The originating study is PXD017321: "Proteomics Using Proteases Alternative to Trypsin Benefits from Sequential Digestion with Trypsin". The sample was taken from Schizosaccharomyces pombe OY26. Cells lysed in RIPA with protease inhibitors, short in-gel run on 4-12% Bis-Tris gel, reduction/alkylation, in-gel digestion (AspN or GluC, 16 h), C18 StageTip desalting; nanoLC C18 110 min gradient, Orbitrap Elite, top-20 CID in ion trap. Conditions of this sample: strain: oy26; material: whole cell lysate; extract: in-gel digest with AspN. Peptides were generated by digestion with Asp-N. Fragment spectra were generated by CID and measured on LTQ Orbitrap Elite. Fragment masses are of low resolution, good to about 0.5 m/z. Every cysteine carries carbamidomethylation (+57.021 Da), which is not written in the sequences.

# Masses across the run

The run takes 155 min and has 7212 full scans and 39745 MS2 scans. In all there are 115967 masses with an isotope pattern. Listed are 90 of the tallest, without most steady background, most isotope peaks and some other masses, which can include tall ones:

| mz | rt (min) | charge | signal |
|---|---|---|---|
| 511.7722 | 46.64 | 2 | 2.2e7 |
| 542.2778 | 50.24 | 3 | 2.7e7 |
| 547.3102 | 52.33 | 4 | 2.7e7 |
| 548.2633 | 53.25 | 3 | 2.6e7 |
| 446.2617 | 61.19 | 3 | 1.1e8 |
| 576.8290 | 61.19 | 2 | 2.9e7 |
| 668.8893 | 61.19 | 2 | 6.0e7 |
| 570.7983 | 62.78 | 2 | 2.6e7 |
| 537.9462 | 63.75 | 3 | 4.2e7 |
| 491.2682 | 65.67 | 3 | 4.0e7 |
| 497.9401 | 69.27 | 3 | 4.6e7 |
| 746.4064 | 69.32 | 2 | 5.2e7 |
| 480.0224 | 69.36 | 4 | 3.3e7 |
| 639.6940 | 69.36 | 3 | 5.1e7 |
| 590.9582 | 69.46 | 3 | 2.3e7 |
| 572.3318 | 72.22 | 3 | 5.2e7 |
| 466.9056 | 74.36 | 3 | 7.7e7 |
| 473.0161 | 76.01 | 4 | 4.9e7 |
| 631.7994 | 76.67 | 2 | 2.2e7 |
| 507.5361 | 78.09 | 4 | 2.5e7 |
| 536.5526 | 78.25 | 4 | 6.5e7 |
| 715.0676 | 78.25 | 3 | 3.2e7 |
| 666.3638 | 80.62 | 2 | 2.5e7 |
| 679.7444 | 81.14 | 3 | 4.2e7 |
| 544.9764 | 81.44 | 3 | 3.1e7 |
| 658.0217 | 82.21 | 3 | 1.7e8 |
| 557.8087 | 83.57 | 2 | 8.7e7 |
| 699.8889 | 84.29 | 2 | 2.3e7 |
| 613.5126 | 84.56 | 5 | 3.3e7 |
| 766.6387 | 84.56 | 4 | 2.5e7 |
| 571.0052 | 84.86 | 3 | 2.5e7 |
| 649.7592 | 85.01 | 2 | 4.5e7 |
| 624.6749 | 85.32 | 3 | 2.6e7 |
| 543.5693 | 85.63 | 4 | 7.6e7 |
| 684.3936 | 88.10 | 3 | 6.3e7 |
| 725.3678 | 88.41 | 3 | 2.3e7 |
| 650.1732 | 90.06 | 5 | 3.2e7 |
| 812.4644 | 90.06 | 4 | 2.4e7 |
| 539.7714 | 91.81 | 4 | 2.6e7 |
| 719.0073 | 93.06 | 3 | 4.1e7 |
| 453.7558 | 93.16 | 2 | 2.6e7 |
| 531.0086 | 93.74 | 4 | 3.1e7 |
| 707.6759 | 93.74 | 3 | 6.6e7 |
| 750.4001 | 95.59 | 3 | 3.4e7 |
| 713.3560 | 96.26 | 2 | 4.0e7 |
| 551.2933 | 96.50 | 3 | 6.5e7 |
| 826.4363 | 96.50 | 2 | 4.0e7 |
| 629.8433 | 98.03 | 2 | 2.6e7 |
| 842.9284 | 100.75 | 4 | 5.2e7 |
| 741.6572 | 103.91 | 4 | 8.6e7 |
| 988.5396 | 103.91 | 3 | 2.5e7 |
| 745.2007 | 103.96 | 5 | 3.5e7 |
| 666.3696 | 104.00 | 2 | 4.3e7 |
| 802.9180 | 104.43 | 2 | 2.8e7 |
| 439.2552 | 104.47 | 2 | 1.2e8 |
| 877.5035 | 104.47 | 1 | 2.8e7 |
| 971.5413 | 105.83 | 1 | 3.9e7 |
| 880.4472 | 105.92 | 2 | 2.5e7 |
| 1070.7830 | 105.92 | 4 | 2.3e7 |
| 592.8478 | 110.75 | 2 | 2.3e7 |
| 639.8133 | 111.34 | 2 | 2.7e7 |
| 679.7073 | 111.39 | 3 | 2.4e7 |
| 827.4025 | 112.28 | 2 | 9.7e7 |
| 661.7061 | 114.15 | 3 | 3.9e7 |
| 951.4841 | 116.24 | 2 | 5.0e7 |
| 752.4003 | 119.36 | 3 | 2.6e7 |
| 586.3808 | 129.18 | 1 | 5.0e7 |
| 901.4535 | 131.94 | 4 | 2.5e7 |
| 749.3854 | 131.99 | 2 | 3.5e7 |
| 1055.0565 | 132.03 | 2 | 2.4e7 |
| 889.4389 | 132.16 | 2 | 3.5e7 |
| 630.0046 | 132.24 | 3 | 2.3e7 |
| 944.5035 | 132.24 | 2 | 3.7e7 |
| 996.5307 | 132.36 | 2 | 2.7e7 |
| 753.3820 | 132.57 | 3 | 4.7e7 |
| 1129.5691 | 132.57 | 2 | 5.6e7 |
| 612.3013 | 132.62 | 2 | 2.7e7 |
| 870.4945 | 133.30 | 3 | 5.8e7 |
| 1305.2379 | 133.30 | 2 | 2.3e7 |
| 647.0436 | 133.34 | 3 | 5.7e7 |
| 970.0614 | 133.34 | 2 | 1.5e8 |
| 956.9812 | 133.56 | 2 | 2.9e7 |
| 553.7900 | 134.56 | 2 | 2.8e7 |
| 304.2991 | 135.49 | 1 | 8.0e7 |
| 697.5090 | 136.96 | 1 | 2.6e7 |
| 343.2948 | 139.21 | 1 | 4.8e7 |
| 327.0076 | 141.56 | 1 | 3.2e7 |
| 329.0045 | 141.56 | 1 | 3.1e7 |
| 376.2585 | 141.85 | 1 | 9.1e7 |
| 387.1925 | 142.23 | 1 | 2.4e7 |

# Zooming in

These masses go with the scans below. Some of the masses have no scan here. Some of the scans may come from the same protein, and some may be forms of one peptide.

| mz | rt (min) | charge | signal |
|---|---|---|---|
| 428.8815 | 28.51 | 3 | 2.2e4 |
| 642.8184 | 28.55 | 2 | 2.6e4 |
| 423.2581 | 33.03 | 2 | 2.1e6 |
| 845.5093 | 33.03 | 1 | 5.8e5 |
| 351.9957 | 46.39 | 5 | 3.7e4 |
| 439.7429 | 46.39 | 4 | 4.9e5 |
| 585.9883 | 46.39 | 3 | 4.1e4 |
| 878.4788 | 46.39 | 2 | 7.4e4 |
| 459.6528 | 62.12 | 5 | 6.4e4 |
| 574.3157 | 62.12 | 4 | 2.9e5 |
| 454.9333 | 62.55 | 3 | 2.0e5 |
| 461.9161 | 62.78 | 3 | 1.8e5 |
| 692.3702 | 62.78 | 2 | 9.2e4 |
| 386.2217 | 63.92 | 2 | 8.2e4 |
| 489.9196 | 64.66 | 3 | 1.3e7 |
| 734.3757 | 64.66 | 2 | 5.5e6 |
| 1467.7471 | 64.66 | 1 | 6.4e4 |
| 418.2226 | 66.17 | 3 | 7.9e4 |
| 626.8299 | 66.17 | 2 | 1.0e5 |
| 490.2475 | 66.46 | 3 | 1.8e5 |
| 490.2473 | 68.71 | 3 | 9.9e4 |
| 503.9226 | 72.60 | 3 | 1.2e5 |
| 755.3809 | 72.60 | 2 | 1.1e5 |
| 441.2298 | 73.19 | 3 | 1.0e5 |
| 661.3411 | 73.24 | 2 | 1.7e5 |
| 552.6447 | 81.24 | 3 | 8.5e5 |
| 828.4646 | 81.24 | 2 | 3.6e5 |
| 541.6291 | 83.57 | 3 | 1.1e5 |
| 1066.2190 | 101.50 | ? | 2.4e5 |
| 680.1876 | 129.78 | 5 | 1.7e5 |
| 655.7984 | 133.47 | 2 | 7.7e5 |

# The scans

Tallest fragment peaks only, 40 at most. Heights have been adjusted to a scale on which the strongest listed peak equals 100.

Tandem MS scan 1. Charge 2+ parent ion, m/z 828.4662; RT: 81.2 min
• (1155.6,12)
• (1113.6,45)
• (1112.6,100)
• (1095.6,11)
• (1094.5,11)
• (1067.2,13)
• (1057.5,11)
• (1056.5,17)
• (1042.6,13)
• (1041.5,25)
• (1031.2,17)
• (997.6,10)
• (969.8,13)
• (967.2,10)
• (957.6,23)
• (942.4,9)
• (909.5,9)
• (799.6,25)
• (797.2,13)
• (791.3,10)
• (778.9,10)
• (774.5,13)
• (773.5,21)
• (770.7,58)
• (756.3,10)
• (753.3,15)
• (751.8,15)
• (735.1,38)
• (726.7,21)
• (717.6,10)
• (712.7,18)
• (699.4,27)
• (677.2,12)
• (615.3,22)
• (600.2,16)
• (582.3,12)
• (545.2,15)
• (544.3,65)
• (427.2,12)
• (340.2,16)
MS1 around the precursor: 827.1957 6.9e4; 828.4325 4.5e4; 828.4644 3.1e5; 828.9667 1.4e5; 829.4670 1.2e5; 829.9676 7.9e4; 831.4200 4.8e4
Matches:
  DVGTKVVKDVAPLESV (99%)
Source protein: Small ribosomal subunit protein eS1B (rps102, O94438)
Labelled peaks:
  1112.6 b11
  544.3 y5
  770.7 y15++
  1113.6 b11 isotope
  699.4 b7
  1041.5 b10
  957.6 y9
  615.3 y6
  1056.5 y10
  600.2 b6
  545.2 y5 isotope
  1042.6 b10 isotope
  1155.6 y11
  582.3 b6-H2O
  1057.5 y10 isotope
  1094.5 b11-H2O
  942.4 b9

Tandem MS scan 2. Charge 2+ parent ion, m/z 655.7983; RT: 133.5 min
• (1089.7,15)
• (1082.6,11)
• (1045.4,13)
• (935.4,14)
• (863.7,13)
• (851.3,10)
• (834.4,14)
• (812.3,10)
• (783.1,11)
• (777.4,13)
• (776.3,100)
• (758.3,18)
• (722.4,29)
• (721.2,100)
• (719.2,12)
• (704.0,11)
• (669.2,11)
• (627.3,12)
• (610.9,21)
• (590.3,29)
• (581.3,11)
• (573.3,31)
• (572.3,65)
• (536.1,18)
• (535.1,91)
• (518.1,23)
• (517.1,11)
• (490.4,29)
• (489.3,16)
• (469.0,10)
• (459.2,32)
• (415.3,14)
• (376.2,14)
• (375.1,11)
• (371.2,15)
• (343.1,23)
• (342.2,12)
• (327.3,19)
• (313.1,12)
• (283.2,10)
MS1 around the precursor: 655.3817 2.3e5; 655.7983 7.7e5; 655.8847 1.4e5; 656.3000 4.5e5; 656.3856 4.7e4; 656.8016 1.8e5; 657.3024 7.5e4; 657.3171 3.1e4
Matches:
  DLFTIWSEDNA (99%)
Source protein: DNA-directed RNA polymerase II subunit rpb1 (rpb1, P36594)
Labelled peaks:
  721.2 y6
  776.3 b6
  535.1 y5
  572.3 b5-H2O
  459.2 b4-H2O
  573.3 b5-H2O isotope
  590.3 b5
  722.4 y6 isotope
  518.1 y5-NH3
  536.1 y5 isotope
  758.3 b6-H2O
  935.4 y8
  834.4 y7
  376.2 b3
  777.4 b6 isotope
  1082.6 y9

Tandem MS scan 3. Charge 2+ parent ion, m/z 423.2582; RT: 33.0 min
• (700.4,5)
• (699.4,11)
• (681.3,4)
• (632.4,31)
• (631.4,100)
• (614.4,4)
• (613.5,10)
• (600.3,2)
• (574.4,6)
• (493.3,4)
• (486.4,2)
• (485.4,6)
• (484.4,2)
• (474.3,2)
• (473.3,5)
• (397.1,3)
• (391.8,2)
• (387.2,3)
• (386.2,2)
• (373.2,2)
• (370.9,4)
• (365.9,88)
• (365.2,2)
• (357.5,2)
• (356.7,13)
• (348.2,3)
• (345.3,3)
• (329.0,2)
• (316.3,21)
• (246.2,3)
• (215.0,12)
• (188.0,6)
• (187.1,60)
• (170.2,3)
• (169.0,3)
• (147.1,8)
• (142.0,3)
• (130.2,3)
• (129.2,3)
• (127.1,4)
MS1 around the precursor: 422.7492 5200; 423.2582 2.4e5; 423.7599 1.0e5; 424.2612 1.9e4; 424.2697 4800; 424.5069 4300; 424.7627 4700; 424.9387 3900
Against scan 1, this peptide measures about 810.42 Da lighter. The peaks in common include scan 1's b6 and b7. Shifted by that mass, divided by the ion's charge: scan 1's y9 to 147.1 (y1 here), y10 to 246.2 (y2 here), y11 to 345.3 (y3 here), y15++ to 365.9 (y7++ here).
Matches:
  DVGTKVVK (99%)
Source protein: Small ribosomal subunit protein eS1B (rps102, O94438)
Labelled peaks:
  631.4 y6
  365.9 y7++
  187.1 a2
  632.4 y6 isotope
  316.3 y6++
  356.7 y7-H2O++
  215.0 b2
  699.4 b7
  613.5 y6-H2O
  147.1 y1
  574.4 y5
  700.4 b7 isotope
  681.3 b7-H2O
  345.3 y3
  246.2 y2
  600.3 b6
  373.2 b4

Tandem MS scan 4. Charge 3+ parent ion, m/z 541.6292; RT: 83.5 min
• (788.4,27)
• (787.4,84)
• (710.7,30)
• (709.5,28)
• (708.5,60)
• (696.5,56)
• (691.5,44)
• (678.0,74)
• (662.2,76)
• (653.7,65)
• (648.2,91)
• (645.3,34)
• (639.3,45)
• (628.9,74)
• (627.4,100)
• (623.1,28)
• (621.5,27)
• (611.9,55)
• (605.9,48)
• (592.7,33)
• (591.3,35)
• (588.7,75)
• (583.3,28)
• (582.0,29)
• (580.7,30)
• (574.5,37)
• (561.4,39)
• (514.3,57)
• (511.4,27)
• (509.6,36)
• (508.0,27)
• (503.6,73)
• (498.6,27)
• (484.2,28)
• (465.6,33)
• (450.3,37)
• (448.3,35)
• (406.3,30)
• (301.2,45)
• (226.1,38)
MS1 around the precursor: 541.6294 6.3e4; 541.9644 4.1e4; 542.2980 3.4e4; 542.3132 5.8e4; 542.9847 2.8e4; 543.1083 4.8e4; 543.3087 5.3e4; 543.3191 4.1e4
Matches:
  DRELLCKFIFPKG (99%)
Source protein: DNA-directed RNA polymerase II subunit rpb1 (rpb1, P36594)
Labelled peaks:
  627.4 b5
  787.4 b6
  708.5 y6
  514.3 b4
  611.9 y10++
  301.2 y3
  561.4 y5
  448.3 y4
  710.7 b11++
  709.5 y6 isotope
  498.6 y8++
  788.4 b6 isotope

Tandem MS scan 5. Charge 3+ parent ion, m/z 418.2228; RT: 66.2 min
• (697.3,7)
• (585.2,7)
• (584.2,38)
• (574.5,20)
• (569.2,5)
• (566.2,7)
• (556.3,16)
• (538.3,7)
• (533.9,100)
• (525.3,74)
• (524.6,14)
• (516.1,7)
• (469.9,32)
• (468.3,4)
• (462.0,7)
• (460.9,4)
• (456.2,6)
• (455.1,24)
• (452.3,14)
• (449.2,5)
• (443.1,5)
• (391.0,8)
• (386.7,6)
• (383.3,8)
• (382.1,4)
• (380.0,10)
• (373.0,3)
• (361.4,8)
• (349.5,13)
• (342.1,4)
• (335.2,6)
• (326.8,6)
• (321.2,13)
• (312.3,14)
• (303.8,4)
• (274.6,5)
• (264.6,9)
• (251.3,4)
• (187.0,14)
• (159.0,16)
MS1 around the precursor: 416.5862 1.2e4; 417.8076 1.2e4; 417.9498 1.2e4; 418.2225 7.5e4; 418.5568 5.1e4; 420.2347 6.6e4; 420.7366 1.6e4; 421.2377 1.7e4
Matches:
  DAQKLLELHGE (99%)
Source protein: Small ribosomal subunit protein eS1B (rps102, O94438) (or a close relative)
Labelled peaks:
  533.9 y9++
  584.2 y5
  469.9 y8++
  455.1 y4
  556.3 b5
  159.0 a2
  524.6 b9++ or y9-H2O++
  187.0 b2
  349.5 y6++
  380.0 y10+++
  585.2 y5 isotope
  538.3 b5-H2O
  566.2 y5-H2O
  697.3 y6
  335.2 b6++
  569.2 y10++
  443.1 b4
  342.1 y3

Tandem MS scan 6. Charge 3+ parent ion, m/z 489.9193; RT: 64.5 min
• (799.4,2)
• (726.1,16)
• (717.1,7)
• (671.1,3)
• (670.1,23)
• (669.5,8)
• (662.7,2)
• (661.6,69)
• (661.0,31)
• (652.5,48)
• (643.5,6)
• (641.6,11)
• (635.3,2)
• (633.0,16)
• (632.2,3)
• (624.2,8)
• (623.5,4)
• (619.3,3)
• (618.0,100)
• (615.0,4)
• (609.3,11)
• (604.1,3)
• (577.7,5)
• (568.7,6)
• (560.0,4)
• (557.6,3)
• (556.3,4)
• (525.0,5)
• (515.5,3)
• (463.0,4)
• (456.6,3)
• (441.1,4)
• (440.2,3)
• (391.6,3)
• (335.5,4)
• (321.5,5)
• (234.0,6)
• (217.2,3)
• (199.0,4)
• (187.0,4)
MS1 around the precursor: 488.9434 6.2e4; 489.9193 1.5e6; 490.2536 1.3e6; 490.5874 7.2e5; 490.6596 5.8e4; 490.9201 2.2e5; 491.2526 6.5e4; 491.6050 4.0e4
Relative to scan 5, the neutral mass is about 215.09 Da heavier. Recurring here: scan 5's b2 and b5. Moved by the same mass, divided by the ion's charge: scan 5's y4 to 670.1 (y6 here), y9++ to 641.6 (y11++ here).
Matches:
  DAQKLLELHGESQ (99%)
Source protein: Small ribosomal subunit protein eS1B (rps102, O94438) (or a close relative)
Labelled peaks:
  618.0 b11++
  661.6 b12++
  652.5 b12-H2O++
  670.1 y6
  633.0 y11-NH3++
  609.3 b11-NH3++ or b11-H2O++
  641.6 y11++
  234.0 y2
  525.0 b9++
  556.3 b5
  187.0 b2
  671.1 y6 isotope

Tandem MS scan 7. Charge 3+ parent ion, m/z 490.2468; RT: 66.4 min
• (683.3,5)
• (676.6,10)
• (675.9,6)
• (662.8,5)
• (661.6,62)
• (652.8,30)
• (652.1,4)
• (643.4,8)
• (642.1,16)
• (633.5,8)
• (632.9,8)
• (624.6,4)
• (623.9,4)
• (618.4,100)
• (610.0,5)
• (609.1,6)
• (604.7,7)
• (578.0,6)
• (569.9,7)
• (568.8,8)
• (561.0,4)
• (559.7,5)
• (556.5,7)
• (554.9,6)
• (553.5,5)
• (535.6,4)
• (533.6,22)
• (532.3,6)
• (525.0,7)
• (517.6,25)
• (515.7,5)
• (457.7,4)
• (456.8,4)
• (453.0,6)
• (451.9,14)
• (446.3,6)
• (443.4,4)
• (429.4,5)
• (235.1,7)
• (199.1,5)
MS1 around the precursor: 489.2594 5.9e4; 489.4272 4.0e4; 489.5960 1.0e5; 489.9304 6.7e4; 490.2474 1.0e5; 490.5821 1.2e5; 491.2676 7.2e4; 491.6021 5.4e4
Compared with scan 5, this peptide measures about 216.07 Da heavier. Shifted by that mass, divided by the ion's charge: scan 5's y8++ to 578.0 (y10++ here), y9++ to 642.1 (y11++ here), y10+++ to 451.9 (y12+++ here).
Matches:
  DAQKLLELHGESQ(deam) (60%)
  DAQ(deam)KLLELHGESQ (10%)
Source protein: Small ribosomal subunit protein eS1B (rps102, O94438) (or a close relative), if the peptide is right
Labelled peaks for the leading candidate:
  661.6 b12++
  652.8 b12-H2O++ or b12-NH3++
  642.1 y11++
  451.9 y12+++
  632.9 y11-H2O++
  568.8 y10-H2O++
  235.1 y2
  578.0 y10++
  553.5 b10++

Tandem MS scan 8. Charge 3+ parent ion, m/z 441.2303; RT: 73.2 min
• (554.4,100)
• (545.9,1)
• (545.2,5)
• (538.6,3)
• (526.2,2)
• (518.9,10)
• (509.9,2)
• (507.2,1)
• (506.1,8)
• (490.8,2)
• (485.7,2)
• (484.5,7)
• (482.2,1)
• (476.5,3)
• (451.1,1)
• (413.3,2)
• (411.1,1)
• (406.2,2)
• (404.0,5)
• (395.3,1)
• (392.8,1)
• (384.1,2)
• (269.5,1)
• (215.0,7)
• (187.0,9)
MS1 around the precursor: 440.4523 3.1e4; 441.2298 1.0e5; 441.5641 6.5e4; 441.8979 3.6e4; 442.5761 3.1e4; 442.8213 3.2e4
Matches:
  DVAGKIAESFER (99%)
Source protein: DNA-directed RNA polymerase II subunit rpb1 (rpb1, P36594)
Labelled peaks:
  554.4 y10++
  518.9 y9++
  187.0 a2
  215.0 b2
  545.2 y10-H2O++

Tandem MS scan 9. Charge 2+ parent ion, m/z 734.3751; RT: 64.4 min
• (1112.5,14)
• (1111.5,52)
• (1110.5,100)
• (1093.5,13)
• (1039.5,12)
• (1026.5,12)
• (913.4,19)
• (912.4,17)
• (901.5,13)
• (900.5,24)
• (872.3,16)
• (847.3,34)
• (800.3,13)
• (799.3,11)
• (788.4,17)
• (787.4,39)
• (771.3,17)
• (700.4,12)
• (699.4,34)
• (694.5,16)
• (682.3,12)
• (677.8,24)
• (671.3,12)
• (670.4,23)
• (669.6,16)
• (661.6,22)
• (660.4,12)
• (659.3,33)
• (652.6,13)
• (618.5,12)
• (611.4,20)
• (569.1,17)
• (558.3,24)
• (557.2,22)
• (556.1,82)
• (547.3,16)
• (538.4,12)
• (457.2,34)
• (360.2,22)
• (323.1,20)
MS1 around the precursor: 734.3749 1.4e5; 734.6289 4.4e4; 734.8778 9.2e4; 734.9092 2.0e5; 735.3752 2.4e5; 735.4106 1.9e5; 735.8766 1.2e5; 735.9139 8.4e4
Relative to scan 5, the neutral mass is about 215.09 Da heavier. Recurring here: that scan's b5. Shifted by that mass, divided by the ion's charge: that scan's y4 to 670.4 (y6 here), y5 to 799.3 (y7 here), y6 to 912.4 (y8 here), y6++ to 457.2 (y8++ here).
Matches:
  DAQKLLELHGESQ (90%)
Source protein: Small ribosomal subunit protein eS1B (rps102, O94438) (or a close relative)
Labelled peaks:
  556.1 b5
  457.2 y8++
  670.4 y6
  912.4 y8
  671.3 y6 isotope
  538.4 b5-H2O
  799.3 y7

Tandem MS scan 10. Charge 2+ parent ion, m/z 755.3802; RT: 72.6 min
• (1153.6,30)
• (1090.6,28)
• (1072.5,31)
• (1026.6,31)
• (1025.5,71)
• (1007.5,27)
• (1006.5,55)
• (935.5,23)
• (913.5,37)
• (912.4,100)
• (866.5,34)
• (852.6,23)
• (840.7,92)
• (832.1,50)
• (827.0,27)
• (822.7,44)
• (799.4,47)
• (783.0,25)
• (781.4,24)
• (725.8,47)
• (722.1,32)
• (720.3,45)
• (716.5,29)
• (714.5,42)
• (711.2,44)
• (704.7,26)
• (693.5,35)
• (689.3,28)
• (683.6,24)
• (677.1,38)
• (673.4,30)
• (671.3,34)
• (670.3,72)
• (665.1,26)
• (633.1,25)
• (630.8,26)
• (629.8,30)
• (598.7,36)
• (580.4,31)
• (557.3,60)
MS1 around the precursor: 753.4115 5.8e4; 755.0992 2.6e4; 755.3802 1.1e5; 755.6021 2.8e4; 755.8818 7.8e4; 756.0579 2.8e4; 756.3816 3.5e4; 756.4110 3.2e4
Compared with scan 9, the neutral mass is about 42.01 Da heavier. Shared peaks include that scan's y6, y7 and y8.
Matches:
  (ac)-DAQKLLELHGESQ (85%)
Source protein: Small ribosomal subunit protein eS1B (rps102, O94438) (or a close relative)
Labelled peaks:
  912.4 y8
  670.3 y6
  1025.5 y9
  557.3 y5
  799.4 y7
  677.1 y12++
  913.5 y8 isotope
  671.3 y6 isotope
  1026.6 y9 isotope
  1153.6 y10
  1090.6 b9
  781.4 y7-H2O
  935.5 b8-H2O

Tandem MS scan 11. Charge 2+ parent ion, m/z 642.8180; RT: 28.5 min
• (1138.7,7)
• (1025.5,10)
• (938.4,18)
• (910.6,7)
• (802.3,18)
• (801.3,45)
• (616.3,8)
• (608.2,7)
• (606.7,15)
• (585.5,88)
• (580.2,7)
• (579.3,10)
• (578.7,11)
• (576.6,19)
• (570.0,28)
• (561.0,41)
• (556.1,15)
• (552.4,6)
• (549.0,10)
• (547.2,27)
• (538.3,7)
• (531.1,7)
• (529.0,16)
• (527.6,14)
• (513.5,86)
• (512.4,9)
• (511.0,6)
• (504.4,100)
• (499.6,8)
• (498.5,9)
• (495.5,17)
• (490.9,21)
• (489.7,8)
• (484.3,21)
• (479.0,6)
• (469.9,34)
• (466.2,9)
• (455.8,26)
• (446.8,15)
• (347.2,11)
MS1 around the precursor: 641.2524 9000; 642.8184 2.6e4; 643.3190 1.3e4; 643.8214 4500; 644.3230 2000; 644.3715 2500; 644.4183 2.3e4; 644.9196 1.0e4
Matches:
  DNAGRSAEHSLK (90%)
Source protein: DNA-directed RNA polymerase II subunit rpb1 (rpb1, P36594)
Labelled peaks:
  504.4 b10-H2O++
  585.5 y11++
  513.5 b10++
  801.3 b8
  469.9 b9++
  570.0 b11++
  484.3 y4
  938.4 b9
  802.3 b8 isotope
  347.2 y3
  1025.5 b10
  466.2 y4-H2O
  1138.7 b11
  910.6 y8-NH3

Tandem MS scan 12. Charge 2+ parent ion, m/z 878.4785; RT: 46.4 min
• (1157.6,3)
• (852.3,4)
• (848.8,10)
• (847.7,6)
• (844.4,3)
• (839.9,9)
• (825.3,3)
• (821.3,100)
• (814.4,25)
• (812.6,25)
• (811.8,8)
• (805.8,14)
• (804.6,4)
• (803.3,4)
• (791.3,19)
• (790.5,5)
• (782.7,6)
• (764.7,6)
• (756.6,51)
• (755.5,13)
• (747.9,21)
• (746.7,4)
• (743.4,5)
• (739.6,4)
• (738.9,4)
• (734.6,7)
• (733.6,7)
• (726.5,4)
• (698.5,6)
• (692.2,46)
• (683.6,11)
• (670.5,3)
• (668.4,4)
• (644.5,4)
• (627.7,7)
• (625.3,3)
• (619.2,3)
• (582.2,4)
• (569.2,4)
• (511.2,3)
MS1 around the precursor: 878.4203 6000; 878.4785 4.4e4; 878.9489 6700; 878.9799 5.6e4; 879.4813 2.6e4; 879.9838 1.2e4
Matches:
  DEEHAFRKVKLRVE (99%)
Source protein: Small ribosomal subunit protein eS1B (rps102, O94438)
Labelled peaks:
  821.3 y13++
  756.6 y12++
  692.2 y11++
  755.5 b12++
  743.4 y6
  644.5 y5
  726.5 y6-NH3
  582.2 b5
  511.2 b4

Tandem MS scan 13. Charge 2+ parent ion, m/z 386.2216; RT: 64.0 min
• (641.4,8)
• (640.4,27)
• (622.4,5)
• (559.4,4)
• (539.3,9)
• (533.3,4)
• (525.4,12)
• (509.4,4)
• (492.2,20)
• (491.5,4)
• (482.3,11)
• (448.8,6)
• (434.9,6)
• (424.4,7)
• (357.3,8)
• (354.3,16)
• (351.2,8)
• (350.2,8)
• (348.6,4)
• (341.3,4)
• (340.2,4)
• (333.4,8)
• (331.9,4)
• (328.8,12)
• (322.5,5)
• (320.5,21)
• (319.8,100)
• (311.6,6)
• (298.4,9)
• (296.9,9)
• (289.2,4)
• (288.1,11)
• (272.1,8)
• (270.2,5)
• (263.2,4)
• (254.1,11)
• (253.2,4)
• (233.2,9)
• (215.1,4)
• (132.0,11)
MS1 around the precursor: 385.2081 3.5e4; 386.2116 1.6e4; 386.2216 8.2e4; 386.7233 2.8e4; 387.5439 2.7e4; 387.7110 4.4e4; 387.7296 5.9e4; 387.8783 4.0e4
Matches:
  DPRLGTI (99%)
Source protein: DNA-directed RNA polymerase II subunit rpb1 (rpb1, P36594)
Labelled peaks:
  319.8 y6-H2O++
  640.4 b6
  328.8 y6++
  132.0 y1
  482.3 b4
  539.3 b5
  233.2 y2
  351.2 b3-H2O
  641.4 b6 isotope
  272.1 y3-H2O
  622.4 b6-H2O
  559.4 y5
  215.1 y2-H2O

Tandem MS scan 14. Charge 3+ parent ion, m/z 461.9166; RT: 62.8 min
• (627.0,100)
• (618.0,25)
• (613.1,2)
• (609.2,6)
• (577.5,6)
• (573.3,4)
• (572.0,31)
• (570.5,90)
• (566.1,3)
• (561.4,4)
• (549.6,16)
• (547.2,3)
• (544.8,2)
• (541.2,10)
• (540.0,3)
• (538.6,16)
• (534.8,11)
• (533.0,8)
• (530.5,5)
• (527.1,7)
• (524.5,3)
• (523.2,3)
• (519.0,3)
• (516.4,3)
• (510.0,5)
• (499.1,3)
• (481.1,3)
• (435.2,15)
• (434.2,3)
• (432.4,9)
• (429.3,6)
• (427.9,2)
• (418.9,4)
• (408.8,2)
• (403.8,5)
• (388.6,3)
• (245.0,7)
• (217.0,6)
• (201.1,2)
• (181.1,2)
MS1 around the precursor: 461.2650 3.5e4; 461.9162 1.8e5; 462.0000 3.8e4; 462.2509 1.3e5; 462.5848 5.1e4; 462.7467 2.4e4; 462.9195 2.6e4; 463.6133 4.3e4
Matches:
  DESGQRPRVGGLL (99%)
Source protein: DNA-directed RNA polymerase II subunit rpb1 (rpb1, P36594)
Labelled peaks:
  627.0 b12++
  570.5 y11++ or b11++
  618.0 b12-H2O++
  533.0 b10-H2O++
  217.0 a2
  434.2 y8++

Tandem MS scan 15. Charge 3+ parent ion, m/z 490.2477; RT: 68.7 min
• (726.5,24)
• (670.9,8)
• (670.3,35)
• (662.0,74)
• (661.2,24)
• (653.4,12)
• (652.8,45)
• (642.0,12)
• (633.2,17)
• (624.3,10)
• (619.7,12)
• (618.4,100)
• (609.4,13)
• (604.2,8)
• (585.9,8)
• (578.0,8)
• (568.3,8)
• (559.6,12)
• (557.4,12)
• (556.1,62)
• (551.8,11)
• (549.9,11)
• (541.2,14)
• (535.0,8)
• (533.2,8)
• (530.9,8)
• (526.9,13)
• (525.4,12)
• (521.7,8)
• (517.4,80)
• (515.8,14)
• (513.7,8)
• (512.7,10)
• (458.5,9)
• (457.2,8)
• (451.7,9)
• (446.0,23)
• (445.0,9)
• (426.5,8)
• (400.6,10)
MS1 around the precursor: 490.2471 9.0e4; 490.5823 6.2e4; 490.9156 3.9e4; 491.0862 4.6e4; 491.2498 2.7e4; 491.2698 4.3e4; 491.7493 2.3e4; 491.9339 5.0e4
Matches:
  DAQ(deam)KLLELHGESQ (40%)
Source protein: Small ribosomal subunit protein eS1B (rps102, O94438) (or a close relative), if the peptide is right
Labelled peaks:
  618.4 b11++
  662.0 b12++
  670.3 y6 or b6
  557.4 b5 or y5
  642.0 y11++
  525.4 b9++
  400.6 b7++ or y7++

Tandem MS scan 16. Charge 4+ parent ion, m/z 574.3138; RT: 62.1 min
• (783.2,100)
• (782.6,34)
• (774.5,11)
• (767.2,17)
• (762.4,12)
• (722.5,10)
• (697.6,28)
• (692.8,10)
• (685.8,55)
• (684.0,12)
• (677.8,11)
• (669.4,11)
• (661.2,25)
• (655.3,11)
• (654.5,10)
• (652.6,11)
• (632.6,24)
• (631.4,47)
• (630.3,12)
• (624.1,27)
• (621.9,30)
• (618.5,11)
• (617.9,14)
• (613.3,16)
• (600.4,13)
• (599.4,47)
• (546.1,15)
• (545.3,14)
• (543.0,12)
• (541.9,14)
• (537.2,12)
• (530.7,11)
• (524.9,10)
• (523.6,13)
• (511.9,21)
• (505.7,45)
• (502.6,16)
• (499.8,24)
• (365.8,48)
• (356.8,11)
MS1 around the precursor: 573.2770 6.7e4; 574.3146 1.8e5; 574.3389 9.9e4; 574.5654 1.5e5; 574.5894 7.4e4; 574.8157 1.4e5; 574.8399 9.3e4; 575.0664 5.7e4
Matches:
  DAQKLLELHGESQDVGTKVVK (90%)
Source protein: Small ribosomal subunit protein eS1B (rps102, O94438)
Labelled peaks:
  783.2 b14++
  365.8 y7++
  631.4 y6
  624.1 y12++
  617.9 b11++
  669.4 b6
  524.9 b9++

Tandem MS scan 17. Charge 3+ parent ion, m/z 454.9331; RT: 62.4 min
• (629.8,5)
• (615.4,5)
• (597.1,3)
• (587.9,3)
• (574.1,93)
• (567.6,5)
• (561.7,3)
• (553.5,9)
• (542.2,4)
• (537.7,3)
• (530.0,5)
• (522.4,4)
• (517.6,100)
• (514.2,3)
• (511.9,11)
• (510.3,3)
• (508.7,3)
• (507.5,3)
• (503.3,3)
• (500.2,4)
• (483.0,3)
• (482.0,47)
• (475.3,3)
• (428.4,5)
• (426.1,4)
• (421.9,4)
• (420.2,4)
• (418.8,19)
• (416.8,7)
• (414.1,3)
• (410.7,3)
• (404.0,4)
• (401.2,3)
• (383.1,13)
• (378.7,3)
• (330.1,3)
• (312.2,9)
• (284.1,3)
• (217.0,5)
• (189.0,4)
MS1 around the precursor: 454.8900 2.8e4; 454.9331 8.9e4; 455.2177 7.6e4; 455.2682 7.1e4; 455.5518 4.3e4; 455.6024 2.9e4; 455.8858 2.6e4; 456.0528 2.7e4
Matches:
  DTLAGVRKFSLR (90%)
Source protein: DNA-directed RNA polymerase II subunit rpb1 (rpb1, P36594)
Labelled peaks:
  517.6 y9++
  574.1 y10++
  482.0 y8++
  383.1 b4-H2O or y10+++
  312.2 b3-H2O
  217.0 b2
  522.4 y4
  330.1 b3
  401.2 b4

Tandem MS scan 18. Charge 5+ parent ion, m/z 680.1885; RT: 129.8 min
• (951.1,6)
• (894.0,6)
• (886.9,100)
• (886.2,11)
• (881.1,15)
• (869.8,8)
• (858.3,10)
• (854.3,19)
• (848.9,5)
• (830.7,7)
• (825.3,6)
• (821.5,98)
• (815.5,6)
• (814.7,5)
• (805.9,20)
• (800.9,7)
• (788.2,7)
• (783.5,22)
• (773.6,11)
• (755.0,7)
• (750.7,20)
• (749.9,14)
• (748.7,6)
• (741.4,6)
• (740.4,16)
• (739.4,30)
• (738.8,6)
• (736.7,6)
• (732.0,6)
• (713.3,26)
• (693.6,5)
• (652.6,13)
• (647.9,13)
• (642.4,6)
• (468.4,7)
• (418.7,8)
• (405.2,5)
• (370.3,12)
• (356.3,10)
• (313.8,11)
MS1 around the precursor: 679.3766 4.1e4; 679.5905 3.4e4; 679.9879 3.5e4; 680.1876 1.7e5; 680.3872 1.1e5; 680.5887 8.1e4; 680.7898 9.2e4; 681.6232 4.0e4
Matches:
  DARWPLPVNVQRIIQNALQIFHLEAKKPT at M+1 (90%)
Source protein: DNA-directed RNA polymerase II subunit rpb1 (rpb1, P36594)
Labelled peaks:
  886.9 y23+++
  739.4 b6
  783.5 y20+++
  805.9 y14++
  854.3 y22+++
  740.4 b6 isotope
  370.3 b6++
  313.8 b5++
  773.6 b13++
  869.8 y15++
  418.7 b7++
  468.4 b8++
  894.0 b15++

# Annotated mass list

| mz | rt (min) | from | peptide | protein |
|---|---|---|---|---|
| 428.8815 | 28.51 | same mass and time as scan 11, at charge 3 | DNAGRSAEHSLK | rpb1 |
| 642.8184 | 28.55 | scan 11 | DNAGRSAEHSLK | rpb1 |
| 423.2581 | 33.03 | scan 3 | DVGTKVVK | rps102 |
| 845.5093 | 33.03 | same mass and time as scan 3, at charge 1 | DVGTKVVK | rps102 |
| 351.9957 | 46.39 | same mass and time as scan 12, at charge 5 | DEEHAFRKVKLRVE | rps102 |
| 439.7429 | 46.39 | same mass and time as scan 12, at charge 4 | DEEHAFRKVKLRVE | rps102 |
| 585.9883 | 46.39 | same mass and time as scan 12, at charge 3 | DEEHAFRKVKLRVE | rps102 |
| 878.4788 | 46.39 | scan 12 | DEEHAFRKVKLRVE | rps102 |
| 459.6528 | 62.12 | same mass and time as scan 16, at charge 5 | DAQKLLELHGESQDVGTKVVK | rps102 |
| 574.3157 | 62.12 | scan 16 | DAQKLLELHGESQDVGTKVVK | rps102 |
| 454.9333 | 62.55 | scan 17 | DTLAGVRKFSLR | rpb1 |
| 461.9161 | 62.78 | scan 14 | DESGQRPRVGGLL | rpb1 |
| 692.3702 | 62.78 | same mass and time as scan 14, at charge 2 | DESGQRPRVGGLL | rpb1 |
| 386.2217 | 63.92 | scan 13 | DPRLGTI | rpb1 |
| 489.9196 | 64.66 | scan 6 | DAQKLLELHGESQ | rps102 (or a close relative) |
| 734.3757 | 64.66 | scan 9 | DAQKLLELHGESQ | rps102 (or a close relative) |
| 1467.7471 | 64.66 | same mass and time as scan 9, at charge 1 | DAQKLLELHGESQ | rps102 (or a close relative) |
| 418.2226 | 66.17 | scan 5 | DAQKLLELHGE | rps102 (or a close relative) |
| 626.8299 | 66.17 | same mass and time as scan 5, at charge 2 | DAQKLLELHGE | rps102 (or a close relative) |
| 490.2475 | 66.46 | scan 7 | DAQKLLELHGESQ(deam) (uncertain) | rps102 (or a close relative), if the peptide is right |
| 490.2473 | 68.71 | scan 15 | DAQ(deam)KLLELHGESQ (only a guess) | rps102 (or a close relative), if the peptide is right |
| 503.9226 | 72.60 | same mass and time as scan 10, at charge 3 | (ac)-DAQKLLELHGESQ | rps102 (or a close relative) |
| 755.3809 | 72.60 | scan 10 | (ac)-DAQKLLELHGESQ | rps102 (or a close relative) |
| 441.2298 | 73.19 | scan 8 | DVAGKIAESFER | rpb1 |
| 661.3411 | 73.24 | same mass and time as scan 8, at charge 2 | DVAGKIAESFER | rpb1 |
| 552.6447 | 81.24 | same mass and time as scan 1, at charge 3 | DVGTKVVKDVAPLESV | rps102 |
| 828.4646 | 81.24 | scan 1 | DVGTKVVKDVAPLESV | rps102 |
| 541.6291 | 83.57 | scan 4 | DRELLCKFIFPKG | rpb1 |
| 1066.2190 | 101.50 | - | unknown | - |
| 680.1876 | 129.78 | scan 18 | DARWPLPVNVQRIIQNALQIFHLEAKKPT at M+1 | rpb1 |
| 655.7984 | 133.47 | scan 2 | DLFTIWSEDNA | rpb1 |

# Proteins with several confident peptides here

- Scans 1, 3, 5, 6, 9, 10, 12 and 16: 6 peptides of Small ribosomal subunit protein eS1B (rps102, O94438). These scans cover residues 76-89 and 224-252 of its 252 residues. 2 of the peptides could also come from a close relative. Scans 7 and 15 may belong here too.
- Scans 2, 4, 8, 11, 13, 14, 17 and 18: 8 peptides of DNA-directed RNA polymerase II subunit rpb1 (rpb1, P36594). These scans cover residues 44-63, 532-543, 733-744, 941-982 and 1214-1236 of its 1752 residues.